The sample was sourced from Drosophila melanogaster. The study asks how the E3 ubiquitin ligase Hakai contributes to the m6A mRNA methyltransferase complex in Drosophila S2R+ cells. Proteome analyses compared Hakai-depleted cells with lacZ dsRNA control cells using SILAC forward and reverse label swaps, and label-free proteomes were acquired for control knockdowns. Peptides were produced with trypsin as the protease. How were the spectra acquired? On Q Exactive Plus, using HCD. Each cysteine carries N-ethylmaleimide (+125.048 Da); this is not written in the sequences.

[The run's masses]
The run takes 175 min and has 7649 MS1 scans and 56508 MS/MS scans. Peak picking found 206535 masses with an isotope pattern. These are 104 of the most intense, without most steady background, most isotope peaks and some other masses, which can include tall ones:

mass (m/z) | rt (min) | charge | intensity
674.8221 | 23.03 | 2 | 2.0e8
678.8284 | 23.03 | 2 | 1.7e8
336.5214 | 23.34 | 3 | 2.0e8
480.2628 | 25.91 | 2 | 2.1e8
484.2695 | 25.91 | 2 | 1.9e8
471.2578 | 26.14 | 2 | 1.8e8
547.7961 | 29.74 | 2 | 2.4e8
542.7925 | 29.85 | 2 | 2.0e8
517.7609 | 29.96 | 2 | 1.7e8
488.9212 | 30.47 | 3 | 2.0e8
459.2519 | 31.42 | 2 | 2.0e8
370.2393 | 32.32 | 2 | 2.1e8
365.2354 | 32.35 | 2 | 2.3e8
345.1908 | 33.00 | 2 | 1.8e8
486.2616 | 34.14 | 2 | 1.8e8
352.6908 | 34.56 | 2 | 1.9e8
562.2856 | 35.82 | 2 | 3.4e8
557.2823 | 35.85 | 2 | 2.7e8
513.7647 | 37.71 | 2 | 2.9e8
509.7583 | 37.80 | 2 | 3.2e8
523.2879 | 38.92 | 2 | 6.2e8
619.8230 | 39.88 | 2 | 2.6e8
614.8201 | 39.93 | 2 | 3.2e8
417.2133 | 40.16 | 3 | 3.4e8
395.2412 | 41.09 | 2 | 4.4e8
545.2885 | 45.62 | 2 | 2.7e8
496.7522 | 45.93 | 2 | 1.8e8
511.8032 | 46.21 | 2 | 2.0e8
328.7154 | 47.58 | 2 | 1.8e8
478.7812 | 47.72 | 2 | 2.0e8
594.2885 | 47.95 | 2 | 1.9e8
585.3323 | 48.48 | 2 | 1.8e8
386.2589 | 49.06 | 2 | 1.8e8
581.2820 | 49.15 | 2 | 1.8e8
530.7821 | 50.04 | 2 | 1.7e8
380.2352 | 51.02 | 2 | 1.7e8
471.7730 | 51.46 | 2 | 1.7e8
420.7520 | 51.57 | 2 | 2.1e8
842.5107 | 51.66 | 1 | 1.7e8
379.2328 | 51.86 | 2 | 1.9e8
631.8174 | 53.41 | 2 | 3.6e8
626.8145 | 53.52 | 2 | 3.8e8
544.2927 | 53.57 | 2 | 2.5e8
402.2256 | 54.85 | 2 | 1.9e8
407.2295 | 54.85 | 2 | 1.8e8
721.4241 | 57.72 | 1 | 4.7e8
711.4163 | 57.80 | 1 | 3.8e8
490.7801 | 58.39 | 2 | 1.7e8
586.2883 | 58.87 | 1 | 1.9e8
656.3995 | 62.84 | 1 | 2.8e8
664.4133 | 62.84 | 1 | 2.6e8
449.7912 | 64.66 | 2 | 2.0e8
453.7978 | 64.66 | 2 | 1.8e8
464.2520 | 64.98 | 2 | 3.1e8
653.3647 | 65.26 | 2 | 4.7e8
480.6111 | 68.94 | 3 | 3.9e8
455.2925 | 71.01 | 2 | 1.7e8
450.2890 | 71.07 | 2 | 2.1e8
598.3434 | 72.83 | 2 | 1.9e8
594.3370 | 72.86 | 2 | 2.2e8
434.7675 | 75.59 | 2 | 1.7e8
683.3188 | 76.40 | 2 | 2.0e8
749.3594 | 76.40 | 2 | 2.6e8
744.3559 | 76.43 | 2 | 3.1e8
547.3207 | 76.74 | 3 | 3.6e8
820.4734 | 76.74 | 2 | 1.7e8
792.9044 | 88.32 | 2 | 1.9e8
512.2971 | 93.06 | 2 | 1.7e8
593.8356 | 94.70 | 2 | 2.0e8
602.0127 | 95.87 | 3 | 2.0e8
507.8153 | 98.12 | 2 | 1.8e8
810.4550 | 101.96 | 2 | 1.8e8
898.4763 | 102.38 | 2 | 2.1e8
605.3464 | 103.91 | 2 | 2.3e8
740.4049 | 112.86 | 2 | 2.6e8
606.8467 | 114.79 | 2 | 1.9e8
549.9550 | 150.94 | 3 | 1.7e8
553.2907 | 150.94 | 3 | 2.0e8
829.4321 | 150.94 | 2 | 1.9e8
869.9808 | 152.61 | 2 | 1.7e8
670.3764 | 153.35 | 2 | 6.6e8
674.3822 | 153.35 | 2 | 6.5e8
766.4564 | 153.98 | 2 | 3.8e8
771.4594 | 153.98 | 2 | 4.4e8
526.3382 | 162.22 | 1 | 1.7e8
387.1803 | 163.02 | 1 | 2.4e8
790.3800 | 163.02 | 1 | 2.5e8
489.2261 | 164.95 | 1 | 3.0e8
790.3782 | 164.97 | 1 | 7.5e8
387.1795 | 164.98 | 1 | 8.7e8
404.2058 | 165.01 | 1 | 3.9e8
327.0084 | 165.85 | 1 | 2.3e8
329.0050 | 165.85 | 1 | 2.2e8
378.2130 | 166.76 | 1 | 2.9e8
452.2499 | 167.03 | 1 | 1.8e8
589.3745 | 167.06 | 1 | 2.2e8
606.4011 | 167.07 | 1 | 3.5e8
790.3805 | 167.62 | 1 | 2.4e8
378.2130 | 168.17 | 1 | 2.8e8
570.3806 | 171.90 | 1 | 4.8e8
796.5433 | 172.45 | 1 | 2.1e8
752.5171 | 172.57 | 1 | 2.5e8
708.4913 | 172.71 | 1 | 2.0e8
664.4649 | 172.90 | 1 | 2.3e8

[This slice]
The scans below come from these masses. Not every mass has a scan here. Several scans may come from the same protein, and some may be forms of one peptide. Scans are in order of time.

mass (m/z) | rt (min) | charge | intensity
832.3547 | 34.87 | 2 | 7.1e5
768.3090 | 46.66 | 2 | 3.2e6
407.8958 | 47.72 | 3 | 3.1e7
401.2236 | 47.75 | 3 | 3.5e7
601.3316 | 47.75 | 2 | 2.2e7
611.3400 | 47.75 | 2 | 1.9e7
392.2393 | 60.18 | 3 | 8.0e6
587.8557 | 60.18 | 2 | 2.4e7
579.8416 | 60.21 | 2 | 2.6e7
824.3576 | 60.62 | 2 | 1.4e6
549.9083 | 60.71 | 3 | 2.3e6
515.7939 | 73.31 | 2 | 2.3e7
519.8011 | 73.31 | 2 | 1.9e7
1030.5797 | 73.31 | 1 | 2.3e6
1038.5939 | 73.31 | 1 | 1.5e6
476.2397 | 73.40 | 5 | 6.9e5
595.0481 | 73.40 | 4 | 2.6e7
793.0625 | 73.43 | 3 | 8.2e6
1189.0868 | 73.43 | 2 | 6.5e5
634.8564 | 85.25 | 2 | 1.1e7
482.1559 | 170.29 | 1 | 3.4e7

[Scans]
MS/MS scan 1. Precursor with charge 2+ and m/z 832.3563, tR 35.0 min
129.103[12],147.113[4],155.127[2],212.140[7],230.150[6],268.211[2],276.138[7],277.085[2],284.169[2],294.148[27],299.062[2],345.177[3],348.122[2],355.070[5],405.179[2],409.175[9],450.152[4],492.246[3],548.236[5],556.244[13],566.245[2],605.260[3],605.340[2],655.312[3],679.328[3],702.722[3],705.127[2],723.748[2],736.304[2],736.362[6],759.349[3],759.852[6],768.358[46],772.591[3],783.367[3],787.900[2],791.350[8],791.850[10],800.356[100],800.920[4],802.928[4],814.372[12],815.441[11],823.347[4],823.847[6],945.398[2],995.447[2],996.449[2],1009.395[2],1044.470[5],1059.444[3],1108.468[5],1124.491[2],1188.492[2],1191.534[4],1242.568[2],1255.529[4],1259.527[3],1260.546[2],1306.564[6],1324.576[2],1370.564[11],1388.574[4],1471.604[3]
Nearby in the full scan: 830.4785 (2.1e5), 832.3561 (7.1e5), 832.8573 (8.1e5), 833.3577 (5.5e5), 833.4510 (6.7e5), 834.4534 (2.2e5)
Hits:
1. KMEAEM[Dioxidation]EQVFDM[Oxidation]K (confidence 0.65)
2. KM[Dioxidation]EAEMEQVFDM[Oxidation]K (confidence 0.20)
Ion assignments (best match):
  147.113 y1
  294.148 y2
  409.175 y3
  556.244 y4
  655.312 y5
  783.367 y6
  1009.395 b8
  1108.468 b9
  1255.529 b10
  1370.564 b11
  129.103 y1-H2O
  230.150 y2-CH4SO
  276.138 y2-H2O
  345.177 y3-CH4SO
  492.246 y4-CH4SO
  1471.604 y12-CH4SO
  800.356 precursor-CH4SO++
  823.347 precursor-H2O++
  823.847 precursor-NH3++

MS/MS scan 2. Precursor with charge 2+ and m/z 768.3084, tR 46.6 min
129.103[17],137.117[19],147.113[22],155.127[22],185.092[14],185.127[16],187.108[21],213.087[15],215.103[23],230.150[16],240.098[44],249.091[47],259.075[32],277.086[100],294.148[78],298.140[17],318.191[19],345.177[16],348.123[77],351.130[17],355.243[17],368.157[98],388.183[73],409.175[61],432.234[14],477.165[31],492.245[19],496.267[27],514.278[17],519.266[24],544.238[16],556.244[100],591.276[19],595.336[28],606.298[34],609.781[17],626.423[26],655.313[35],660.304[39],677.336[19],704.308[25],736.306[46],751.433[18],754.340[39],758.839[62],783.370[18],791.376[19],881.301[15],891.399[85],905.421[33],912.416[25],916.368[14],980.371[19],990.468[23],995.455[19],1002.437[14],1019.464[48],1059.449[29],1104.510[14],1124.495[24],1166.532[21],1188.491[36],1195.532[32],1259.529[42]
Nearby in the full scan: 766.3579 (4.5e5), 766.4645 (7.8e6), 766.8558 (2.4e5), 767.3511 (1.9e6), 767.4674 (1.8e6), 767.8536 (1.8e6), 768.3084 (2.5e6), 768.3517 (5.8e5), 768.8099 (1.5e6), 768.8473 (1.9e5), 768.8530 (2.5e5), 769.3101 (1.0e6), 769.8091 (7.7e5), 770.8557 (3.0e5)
Hits:
1. MEAEM[Dioxidation]EQVFDM[Oxidation]K (confidence 0.80)
2. M[Dioxidation]EAEMEQVFDM[Oxidation]K (confidence 0.05)
Ion assignments (best match):
  147.113 y1
  294.148 y2
  409.175 y3
  556.244 y4
  655.313 y5
  783.370 y6
  912.416 y7
  881.301 b7
  980.371 b8
  129.103 y1-H2O
  230.150 y2-CH4SO
  345.177 y3-CH4SO
  492.245 y4-CH4SO
  736.306 precursor-CH4SO++

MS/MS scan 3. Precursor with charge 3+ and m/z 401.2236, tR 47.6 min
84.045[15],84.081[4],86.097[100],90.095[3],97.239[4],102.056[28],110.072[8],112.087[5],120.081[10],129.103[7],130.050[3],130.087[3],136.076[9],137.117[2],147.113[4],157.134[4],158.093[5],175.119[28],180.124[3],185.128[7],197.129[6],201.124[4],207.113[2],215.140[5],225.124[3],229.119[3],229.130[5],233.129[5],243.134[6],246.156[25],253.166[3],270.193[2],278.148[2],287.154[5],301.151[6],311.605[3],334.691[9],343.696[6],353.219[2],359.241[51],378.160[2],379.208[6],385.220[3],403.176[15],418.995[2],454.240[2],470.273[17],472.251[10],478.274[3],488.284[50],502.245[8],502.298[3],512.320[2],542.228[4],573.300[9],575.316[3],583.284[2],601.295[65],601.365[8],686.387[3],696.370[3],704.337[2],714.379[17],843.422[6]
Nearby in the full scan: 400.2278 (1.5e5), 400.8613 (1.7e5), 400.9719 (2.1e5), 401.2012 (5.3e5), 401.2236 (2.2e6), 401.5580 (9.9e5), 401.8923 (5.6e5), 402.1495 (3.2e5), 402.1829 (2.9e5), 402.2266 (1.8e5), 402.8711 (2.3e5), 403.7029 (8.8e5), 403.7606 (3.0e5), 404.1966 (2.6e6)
Hits:
1. LRDSELELAR (confidence 0.99)
Ion assignments:
  175.119 y1
  246.156 y2
  359.241 y3
  180.124 y3++
  488.284 y4
  601.365 y5
  270.193 b2
  385.220 b3
  472.251 b4
  601.295 b5
  301.151 b5++
  714.379 b6
  843.422 b7
  158.093 y1-NH3
  229.130 y2-NH3
  470.273 y4-H2O
  253.166 b2-NH3
  454.240 b4-H2O
  583.284 b5-H2O
  696.370 b6-H2O
  573.300 a5
  686.387 a6
  157.134 int LA-CO
  185.128 int LA
  215.140 int EL-CO
  225.124 int EL-H2O
  243.134 int EL
  84.045 imm(E-H2O)
  86.097 imm(L/I)
  102.056 imm(E)
  112.087 imm(R-NH3)

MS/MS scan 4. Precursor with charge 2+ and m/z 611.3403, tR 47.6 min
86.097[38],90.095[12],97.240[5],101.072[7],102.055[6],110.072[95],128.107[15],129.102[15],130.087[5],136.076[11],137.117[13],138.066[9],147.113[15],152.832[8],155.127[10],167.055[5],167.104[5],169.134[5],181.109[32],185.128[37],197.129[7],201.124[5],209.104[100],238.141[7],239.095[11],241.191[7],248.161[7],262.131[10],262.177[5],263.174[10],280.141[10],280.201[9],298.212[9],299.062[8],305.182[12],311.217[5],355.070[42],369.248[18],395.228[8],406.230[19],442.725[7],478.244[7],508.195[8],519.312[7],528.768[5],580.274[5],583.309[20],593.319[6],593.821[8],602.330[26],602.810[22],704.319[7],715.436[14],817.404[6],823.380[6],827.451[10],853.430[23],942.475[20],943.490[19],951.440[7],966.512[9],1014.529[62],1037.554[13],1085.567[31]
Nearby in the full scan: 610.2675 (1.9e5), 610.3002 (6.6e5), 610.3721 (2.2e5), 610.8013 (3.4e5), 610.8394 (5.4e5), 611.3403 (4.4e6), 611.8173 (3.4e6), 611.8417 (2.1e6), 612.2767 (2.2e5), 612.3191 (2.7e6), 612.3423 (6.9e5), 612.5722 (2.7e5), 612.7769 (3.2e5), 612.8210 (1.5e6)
Hits:
1. LR[Label:13C(6)15N(4)]DSELELAR[Label:13C(6)15N(4)] (confidence 0.99)
Ion assignments:
  185.128 y1
  369.248 y3
  827.451 y7
  942.475 y8
  280.201 b2
  395.228 b3
  853.430 b7
  966.512 b8
  1037.554 b9
  263.174 b2-NH3
  602.330 precursor-H2O++
  86.097 imm(L/I)
  102.055 imm(E)

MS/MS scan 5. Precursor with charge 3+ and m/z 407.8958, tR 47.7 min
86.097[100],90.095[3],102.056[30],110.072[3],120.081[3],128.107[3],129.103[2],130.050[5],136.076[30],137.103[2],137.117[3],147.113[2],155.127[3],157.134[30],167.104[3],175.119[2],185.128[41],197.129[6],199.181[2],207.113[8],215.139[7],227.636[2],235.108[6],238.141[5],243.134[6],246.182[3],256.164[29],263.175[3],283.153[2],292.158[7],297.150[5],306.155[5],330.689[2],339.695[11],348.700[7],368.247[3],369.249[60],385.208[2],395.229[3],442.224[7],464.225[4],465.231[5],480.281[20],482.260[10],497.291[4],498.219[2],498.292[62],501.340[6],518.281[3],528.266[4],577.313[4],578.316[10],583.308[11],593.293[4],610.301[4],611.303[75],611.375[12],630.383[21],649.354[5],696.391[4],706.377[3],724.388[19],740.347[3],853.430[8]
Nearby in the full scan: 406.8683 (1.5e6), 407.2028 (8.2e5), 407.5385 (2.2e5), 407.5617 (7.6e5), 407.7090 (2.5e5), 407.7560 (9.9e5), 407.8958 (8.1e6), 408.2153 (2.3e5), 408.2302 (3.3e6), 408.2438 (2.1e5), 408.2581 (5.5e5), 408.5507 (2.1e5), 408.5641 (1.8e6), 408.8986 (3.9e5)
The same neutral mass as scan 4, in a different charge state and at about the same time. The peaks in common include scan 4's b3, b7, y1 and y3.
Hits:
1. LR[Label:13C(6)15N(4)]DSELELAR[Label:13C(6)15N(4)] (confidence 0.99)
Ion assignments:
  185.128 y1
  256.164 y2
  369.249 y3
  498.292 y4
  611.375 y5
  395.229 b3
  482.260 b4
  611.303 b5
  306.155 b5++
  724.388 b6
  853.430 b7
  480.281 y4-H2O
  263.175 b2-NH3
  465.231 b4-NH3
  593.293 b5-H2O
  297.150 b5-H2O++
  706.377 b6-H2O
  583.308 a5
  696.391 a6
  215.139 int EL-CO
  243.134 int EL
  498.219 int R[Label:13C(6)15N(4)]DSE
  86.097 imm(L/I)
  102.056 imm(E)

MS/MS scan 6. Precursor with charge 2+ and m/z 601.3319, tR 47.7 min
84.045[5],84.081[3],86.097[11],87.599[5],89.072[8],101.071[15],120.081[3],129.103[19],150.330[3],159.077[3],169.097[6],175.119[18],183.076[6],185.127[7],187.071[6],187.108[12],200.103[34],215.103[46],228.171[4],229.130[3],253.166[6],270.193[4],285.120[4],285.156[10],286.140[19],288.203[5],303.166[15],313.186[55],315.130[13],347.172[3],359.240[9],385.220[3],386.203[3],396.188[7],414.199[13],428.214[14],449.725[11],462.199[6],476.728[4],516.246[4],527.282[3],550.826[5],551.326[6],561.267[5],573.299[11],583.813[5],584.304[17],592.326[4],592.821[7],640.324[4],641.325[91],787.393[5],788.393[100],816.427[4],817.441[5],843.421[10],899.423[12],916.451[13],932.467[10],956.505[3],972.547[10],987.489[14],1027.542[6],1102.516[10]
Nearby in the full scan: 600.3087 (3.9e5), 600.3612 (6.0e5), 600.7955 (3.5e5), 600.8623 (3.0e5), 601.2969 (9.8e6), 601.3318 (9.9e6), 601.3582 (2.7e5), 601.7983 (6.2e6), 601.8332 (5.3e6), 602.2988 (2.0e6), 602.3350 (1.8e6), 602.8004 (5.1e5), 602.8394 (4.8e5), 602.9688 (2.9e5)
Same neutral mass as scan 3, at another charge and at about the same time. The peaks in common include scan 3's b2, b3, b7, y1 and y3.
Hits:
1. LRDSELELAR (confidence 0.90)
Ion assignments:
  175.119 y1
  359.240 y3
  817.441 y7
  932.467 y8
  270.193 b2
  385.220 b3
  843.421 b7
  956.505 b8
  1027.542 b9
  229.130 y2-NH3
  253.166 b2-NH3
  592.326 precursor-H2O++
  592.821 precursor-NH3++
  84.045 imm(E-H2O)
  86.097 imm(L/I)

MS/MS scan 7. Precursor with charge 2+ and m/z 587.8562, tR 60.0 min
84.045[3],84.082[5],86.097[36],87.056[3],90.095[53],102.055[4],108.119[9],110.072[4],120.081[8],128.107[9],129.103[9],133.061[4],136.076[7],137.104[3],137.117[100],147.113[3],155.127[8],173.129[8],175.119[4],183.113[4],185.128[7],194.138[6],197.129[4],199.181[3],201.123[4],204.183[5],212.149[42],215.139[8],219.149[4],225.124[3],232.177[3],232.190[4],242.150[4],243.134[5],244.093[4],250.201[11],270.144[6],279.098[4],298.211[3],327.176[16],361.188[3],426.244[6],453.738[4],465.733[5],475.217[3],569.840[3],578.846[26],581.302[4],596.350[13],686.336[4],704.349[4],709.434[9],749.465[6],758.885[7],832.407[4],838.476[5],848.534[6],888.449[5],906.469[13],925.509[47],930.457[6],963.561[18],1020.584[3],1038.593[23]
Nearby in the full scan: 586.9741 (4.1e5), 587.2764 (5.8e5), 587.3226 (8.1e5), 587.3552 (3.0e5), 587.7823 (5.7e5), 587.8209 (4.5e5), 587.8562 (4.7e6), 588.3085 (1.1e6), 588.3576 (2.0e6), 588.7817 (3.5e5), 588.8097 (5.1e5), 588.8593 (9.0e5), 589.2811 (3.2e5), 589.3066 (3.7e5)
Hits:
1. K[Label:13C(6)15N(2)]LSELGLVDGK[Label:13C(6)15N(2)] (confidence 0.99)
Ion assignments:
  155.127 y1
  212.149 y2
  327.176 y3
  426.244 y4
  596.350 y6
  709.434 y7
  838.476 y8
  925.509 y9
  1038.593 y10
  250.201 b2
  749.465 b7
  848.534 b8
  963.561 b9
  1020.584 b10
  137.117 y1-H2O
  194.138 y2-H2O
  232.190 b2-H2O
  578.846 precursor-H2O++
  173.129 int LS-CO
  183.113 int LS-H2O
  201.123 int LS
  215.139 int EL-CO
  225.124 int EL-H2O
  243.134 int EL
  84.045 imm(E-H2O)
  86.097 imm(L/I)
  102.055 imm(E)

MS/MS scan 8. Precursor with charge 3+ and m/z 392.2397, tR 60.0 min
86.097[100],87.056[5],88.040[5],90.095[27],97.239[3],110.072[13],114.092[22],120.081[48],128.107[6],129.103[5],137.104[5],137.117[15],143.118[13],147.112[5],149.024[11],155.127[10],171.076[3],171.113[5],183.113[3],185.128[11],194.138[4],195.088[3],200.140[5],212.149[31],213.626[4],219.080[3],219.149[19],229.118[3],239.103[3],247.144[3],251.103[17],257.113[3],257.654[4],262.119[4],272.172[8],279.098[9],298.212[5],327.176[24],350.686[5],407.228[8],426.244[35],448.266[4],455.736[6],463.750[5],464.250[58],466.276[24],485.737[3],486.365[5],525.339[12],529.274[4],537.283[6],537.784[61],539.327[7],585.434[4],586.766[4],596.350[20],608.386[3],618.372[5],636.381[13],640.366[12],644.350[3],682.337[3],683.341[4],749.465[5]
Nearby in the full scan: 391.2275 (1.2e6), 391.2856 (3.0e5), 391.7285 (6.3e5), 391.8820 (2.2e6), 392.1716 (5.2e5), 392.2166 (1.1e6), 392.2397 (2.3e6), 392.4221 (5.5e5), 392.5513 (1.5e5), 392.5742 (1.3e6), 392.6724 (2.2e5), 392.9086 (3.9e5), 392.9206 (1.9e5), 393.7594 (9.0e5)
The same neutral mass as scan 7, at another charge and at about the same time. The peaks in common include scan 7's b7, y1, y2, y3, y4 and y6.
Hits:
1. K[Label:13C(6)15N(2)]LSELGLVDGK[Label:13C(6)15N(2)] (confidence 0.99)
Ion assignments:
  155.127 y1
  212.149 y2
  327.176 y3
  426.244 y4
  213.626 y4++
  539.327 y5
  596.350 y6
  466.276 b4
  636.381 b6
  749.465 b7
  137.117 y1-H2O
  194.138 y2-H2O
  448.266 b4-H2O
  618.372 b6-H2O
  608.386 a6
  86.097 imm(L/I)
  88.040 imm(D)

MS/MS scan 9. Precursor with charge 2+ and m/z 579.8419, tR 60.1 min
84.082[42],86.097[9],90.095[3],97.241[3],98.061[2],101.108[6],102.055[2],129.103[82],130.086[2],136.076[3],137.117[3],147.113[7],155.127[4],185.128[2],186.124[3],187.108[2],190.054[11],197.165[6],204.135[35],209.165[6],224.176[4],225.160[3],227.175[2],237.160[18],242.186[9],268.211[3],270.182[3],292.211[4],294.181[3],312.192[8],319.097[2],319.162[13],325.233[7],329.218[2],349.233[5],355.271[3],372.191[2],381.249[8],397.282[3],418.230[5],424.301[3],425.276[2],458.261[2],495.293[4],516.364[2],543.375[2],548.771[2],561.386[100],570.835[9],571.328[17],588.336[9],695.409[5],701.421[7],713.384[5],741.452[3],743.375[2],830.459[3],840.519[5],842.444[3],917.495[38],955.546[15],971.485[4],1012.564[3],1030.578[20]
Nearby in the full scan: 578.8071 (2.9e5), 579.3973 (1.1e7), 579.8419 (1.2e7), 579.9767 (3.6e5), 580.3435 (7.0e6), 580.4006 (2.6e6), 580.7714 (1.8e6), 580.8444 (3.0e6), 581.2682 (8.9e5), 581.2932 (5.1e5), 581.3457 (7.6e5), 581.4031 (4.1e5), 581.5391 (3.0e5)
Hits:
1. KLSELGLVDGK (confidence 0.99)
Ion assignments:
  147.113 y1
  204.135 y2
  319.162 y3
  418.230 y4
  588.336 y6
  701.421 y7
  830.459 y8
  917.495 y9
  1030.578 y10
  242.186 b2
  329.218 b3
  458.261 b4
  741.452 b7
  840.519 b8
  955.546 b9
  1012.564 b10
  129.103 y1-H2O
  130.086 y1-NH3
  186.124 y2-H2O
  187.108 y2-NH3
  224.176 b2-H2O
  225.160 b2-NH3
  312.192 b3-NH3
  101.108 a1
  570.835 precursor-H2O++
  571.328 precursor-NH3++
  270.182 int GLV
  84.082 imm(K-NH3)
  86.097 imm(L/I)
  102.055 imm(E)

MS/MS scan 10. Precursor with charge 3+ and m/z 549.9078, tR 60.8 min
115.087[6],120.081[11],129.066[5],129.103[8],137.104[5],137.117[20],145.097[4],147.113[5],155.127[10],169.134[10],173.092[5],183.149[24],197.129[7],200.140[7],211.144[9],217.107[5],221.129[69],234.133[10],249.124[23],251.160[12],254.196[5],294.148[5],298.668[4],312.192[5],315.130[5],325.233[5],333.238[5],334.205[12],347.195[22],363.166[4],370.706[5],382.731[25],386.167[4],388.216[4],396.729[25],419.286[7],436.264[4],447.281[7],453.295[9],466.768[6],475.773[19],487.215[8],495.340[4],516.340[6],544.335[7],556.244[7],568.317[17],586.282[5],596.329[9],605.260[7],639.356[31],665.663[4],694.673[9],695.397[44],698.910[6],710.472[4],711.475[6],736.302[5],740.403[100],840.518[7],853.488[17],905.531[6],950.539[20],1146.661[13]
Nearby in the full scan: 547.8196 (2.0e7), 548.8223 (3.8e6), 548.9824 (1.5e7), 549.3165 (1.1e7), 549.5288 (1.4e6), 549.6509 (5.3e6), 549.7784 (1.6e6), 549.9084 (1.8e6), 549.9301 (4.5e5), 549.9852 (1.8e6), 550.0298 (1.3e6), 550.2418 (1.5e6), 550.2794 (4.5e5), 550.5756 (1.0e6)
Hits:
1. KM[Oxidation]EAEMEQVFDM[Oxidation]K (confidence 0.85)
2. KMEAEM[Oxidation]EQVFDM[Oxidation]K (confidence 0.05)
Ion assignments (best match):
  147.113 y1
  294.148 y2
  556.244 y4
  605.260 b5
  736.302 b6
  129.103 y1-H2O
  120.081 imm(F)

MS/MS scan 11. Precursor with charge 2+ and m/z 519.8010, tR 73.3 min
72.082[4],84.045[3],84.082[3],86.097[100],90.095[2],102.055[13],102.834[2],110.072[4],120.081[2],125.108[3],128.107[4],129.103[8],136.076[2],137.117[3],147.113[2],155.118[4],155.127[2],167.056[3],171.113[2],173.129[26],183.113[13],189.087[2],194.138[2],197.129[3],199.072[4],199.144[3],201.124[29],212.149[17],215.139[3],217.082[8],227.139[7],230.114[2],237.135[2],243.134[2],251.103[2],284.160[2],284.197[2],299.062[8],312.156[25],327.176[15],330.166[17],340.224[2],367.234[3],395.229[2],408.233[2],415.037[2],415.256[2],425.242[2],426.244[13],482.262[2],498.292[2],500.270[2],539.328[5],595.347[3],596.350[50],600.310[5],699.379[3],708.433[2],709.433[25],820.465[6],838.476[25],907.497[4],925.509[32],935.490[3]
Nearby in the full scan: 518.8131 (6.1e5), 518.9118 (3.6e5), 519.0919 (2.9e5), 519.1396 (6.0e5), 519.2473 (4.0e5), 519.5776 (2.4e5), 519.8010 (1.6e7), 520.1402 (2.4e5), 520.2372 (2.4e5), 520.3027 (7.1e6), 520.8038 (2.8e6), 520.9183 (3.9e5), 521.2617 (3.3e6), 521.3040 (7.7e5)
Compared with scan 8, this peptide measures about 136.11 Da lighter. Shared peaks include that scan's y1, y2, y3, y4, y5 and y6. Shifted by that mass: that scan's b4 to 330.166 (b3 here), b6 to 500.270 (b5 here).
Hits:
1. LSELGLVDGK[Label:13C(6)15N(2)] (confidence 0.99)
Ion assignments:
  155.127 y1
  212.149 y2
  327.176 y3
  426.244 y4
  539.328 y5
  596.350 y6
  709.433 y7
  838.476 y8
  925.509 y9
  201.124 b2
  330.166 b3
  500.270 b5
  137.117 y1-H2O
  194.138 y2-H2O
  408.233 y4-H2O
  820.465 y8-H2O
  907.497 y9-H2O
  183.113 b2-H2O
  312.156 b3-H2O
  425.242 b4-H2O
  482.262 b5-H2O
  595.347 b6-H2O
  173.129 a2
  171.113 int LG
  189.087 int SE-CO
  199.072 int SE-H2O
  215.139 int EL-CO
  217.082 int SE
  243.134 int EL
  284.197 int LGL
  72.082 imm(V)
  84.045 imm(E-H2O)
  86.097 imm(L/I)
  102.055 imm(E)

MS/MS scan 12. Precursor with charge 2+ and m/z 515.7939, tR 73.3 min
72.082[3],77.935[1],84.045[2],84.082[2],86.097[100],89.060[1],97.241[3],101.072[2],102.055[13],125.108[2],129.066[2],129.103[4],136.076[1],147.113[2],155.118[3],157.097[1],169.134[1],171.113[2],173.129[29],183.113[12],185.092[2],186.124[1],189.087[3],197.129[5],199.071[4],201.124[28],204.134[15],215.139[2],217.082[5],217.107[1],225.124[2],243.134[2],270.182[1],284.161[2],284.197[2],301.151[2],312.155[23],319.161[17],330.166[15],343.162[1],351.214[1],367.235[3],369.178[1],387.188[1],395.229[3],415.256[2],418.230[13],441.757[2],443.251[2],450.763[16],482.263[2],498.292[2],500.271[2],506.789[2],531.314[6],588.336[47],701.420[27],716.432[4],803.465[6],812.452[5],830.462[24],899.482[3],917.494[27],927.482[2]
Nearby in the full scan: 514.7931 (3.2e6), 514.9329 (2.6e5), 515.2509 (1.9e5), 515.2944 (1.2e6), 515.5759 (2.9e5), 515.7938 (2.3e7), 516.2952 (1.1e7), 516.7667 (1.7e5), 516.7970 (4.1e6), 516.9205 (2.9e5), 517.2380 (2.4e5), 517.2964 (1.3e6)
Against scan 11, the neutral mass is about 8.01 Da lighter. Shared peaks include that scan's b2, b3 and b5. Shifted by that mass: scan 11's y1 to 147.113, y2 to 204.134, y3 to 319.161, y4 to 418.230, y5 to 531.314.
Hits:
1. LSELGLVDGK (confidence 0.99)
Ion assignments:
  147.113 y1
  204.134 y2
  319.161 y3
  418.230 y4
  531.314 y5
  588.336 y6
  701.420 y7
  351.214 y7++
  830.462 y8
  917.494 y9
  201.124 b2
  330.166 b3
  443.251 b4
  500.271 b5
  129.103 y1-H2O
  186.124 y2-H2O
  301.151 y3-H2O
  812.452 y8-H2O
  899.482 y9-H2O
  183.113 b2-H2O
  312.155 b3-H2O
  482.263 b5-H2O
  173.129 a2
  415.256 a4
  506.789 precursor-H2O++
  171.113 int LG
  189.087 int SE-CO
  199.071 int SE-H2O
  215.139 int EL-CO
  217.082 int SE
  225.124 int EL-H2O
  243.134 int EL
  270.182 int GLV
  284.197 int LGL
  387.188 int SELG
  72.082 imm(V)
  84.045 imm(E-H2O)
  84.082 imm(K-NH3)
  86.097 imm(L/I)
  102.055 imm(E)

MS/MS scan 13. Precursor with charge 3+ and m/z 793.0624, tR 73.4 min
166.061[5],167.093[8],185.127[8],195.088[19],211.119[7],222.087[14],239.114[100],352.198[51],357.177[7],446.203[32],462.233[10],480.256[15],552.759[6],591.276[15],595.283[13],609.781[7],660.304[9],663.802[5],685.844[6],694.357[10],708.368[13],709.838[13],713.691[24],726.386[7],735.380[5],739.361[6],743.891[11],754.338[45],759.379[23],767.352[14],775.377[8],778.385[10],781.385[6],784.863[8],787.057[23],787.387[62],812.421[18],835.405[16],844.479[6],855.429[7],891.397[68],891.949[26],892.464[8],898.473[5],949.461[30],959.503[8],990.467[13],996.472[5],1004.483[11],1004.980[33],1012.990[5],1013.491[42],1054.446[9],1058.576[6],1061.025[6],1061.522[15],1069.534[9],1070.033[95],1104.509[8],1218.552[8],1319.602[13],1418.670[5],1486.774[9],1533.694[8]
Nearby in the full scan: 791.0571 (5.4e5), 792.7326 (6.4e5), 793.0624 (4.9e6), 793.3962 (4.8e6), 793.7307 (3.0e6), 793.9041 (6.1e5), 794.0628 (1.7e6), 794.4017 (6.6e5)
Hits:
1. THLQDLK[Label:13C(6)15N(2)]DVTNNVHYENYR[Label:13C(6)15N(4)] (confidence 0.99)
Ion assignments:
  185.127 y1
  462.233 y3
  591.276 y4
  754.338 y5
  891.397 y6
  446.203 y6++
  990.467 y7
  1104.509 y8
  552.759 y8++
  1218.552 y9
  609.781 y9++
  1319.602 y10
  660.304 y10++
  1418.670 y11
  709.838 y11++
  1533.694 y12
  767.352 y12++
  835.405 y13++
  891.949 y14++
  949.461 y15++
  1013.491 y16++
  1070.033 y17++
  713.691 y17+++
  759.379 y18+++
  239.114 b2
  352.198 b3
  480.256 b4
  595.283 b5
  708.368 b6
  844.479 b7
  959.503 b8
  1058.576 b9
  694.357 b12++
  1486.774 b13
  743.891 b13++
  812.421 b14++
  1004.483 y16-H2O++
  1004.980 y16-NH3++
  1061.025 y17-H2O++
  1061.522 y17-NH3++
  685.844 b12-NH3++
  735.380 b13-NH3++
  211.119 a2
  787.057 precursor-H2O+++
  787.387 precursor-NH3+++
  357.177 int LQD

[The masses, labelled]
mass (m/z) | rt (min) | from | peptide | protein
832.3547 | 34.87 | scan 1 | KMEAEM[Dioxidation]EQVFDM[Oxidation]K (site uncertain) | pnut
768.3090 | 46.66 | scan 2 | MEAEM[Dioxidation]EQVFDM[Oxidation]K (site uncertain) | pnut
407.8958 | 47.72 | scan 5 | LR[Label:13C(6)15N(4)]DSELELAR[Label:13C(6)15N(4)] | pnut
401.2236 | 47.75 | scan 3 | LRDSELELAR | pnut
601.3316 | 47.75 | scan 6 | LRDSELELAR | pnut
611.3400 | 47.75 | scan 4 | LR[Label:13C(6)15N(4)]DSELELAR[Label:13C(6)15N(4)] | pnut
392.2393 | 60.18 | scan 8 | K[Label:13C(6)15N(2)]LSELGLVDGK[Label:13C(6)15N(2)] | pnut
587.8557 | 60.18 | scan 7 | K[Label:13C(6)15N(2)]LSELGLVDGK[Label:13C(6)15N(2)] | pnut
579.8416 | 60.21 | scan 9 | KLSELGLVDGK | pnut
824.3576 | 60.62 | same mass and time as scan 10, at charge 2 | KM[Oxidation]EAEMEQVFDM[Oxidation]K (site uncertain) | pnut
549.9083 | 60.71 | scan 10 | KM[Oxidation]EAEMEQVFDM[Oxidation]K (site uncertain) | pnut
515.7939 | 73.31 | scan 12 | LSELGLVDGK | pnut
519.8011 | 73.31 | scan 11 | LSELGLVDGK[Label:13C(6)15N(2)] | pnut
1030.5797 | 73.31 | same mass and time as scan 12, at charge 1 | LSELGLVDGK | pnut
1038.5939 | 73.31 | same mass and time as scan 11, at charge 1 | LSELGLVDGK[Label:13C(6)15N(2)] | pnut
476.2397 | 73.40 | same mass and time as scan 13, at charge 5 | THLQDLK[Label:13C(6)15N(2)]DVTNNVHYENYR[Label:13C(6)15N(4)] | pnut
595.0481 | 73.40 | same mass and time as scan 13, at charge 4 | THLQDLK[Label:13C(6)15N(2)]DVTNNVHYENYR[Label:13C(6)15N(4)] | pnut
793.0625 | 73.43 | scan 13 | THLQDLK[Label:13C(6)15N(2)]DVTNNVHYENYR[Label:13C(6)15N(4)] | pnut
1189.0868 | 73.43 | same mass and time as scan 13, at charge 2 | THLQDLK[Label:13C(6)15N(2)]DVTNNVHYENYR[Label:13C(6)15N(4)] | pnut
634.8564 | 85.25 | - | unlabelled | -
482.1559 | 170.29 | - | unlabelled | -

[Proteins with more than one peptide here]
- Scans 1, 2, 3, 4, 5, 6, 7, 8, 9, 10, 11, 12 and 13: 6 peptides of Protein peanut (pnut, P40797). These scans cover residues 387-405, 408-418, 443-455 and 463-472 of its 539 residues.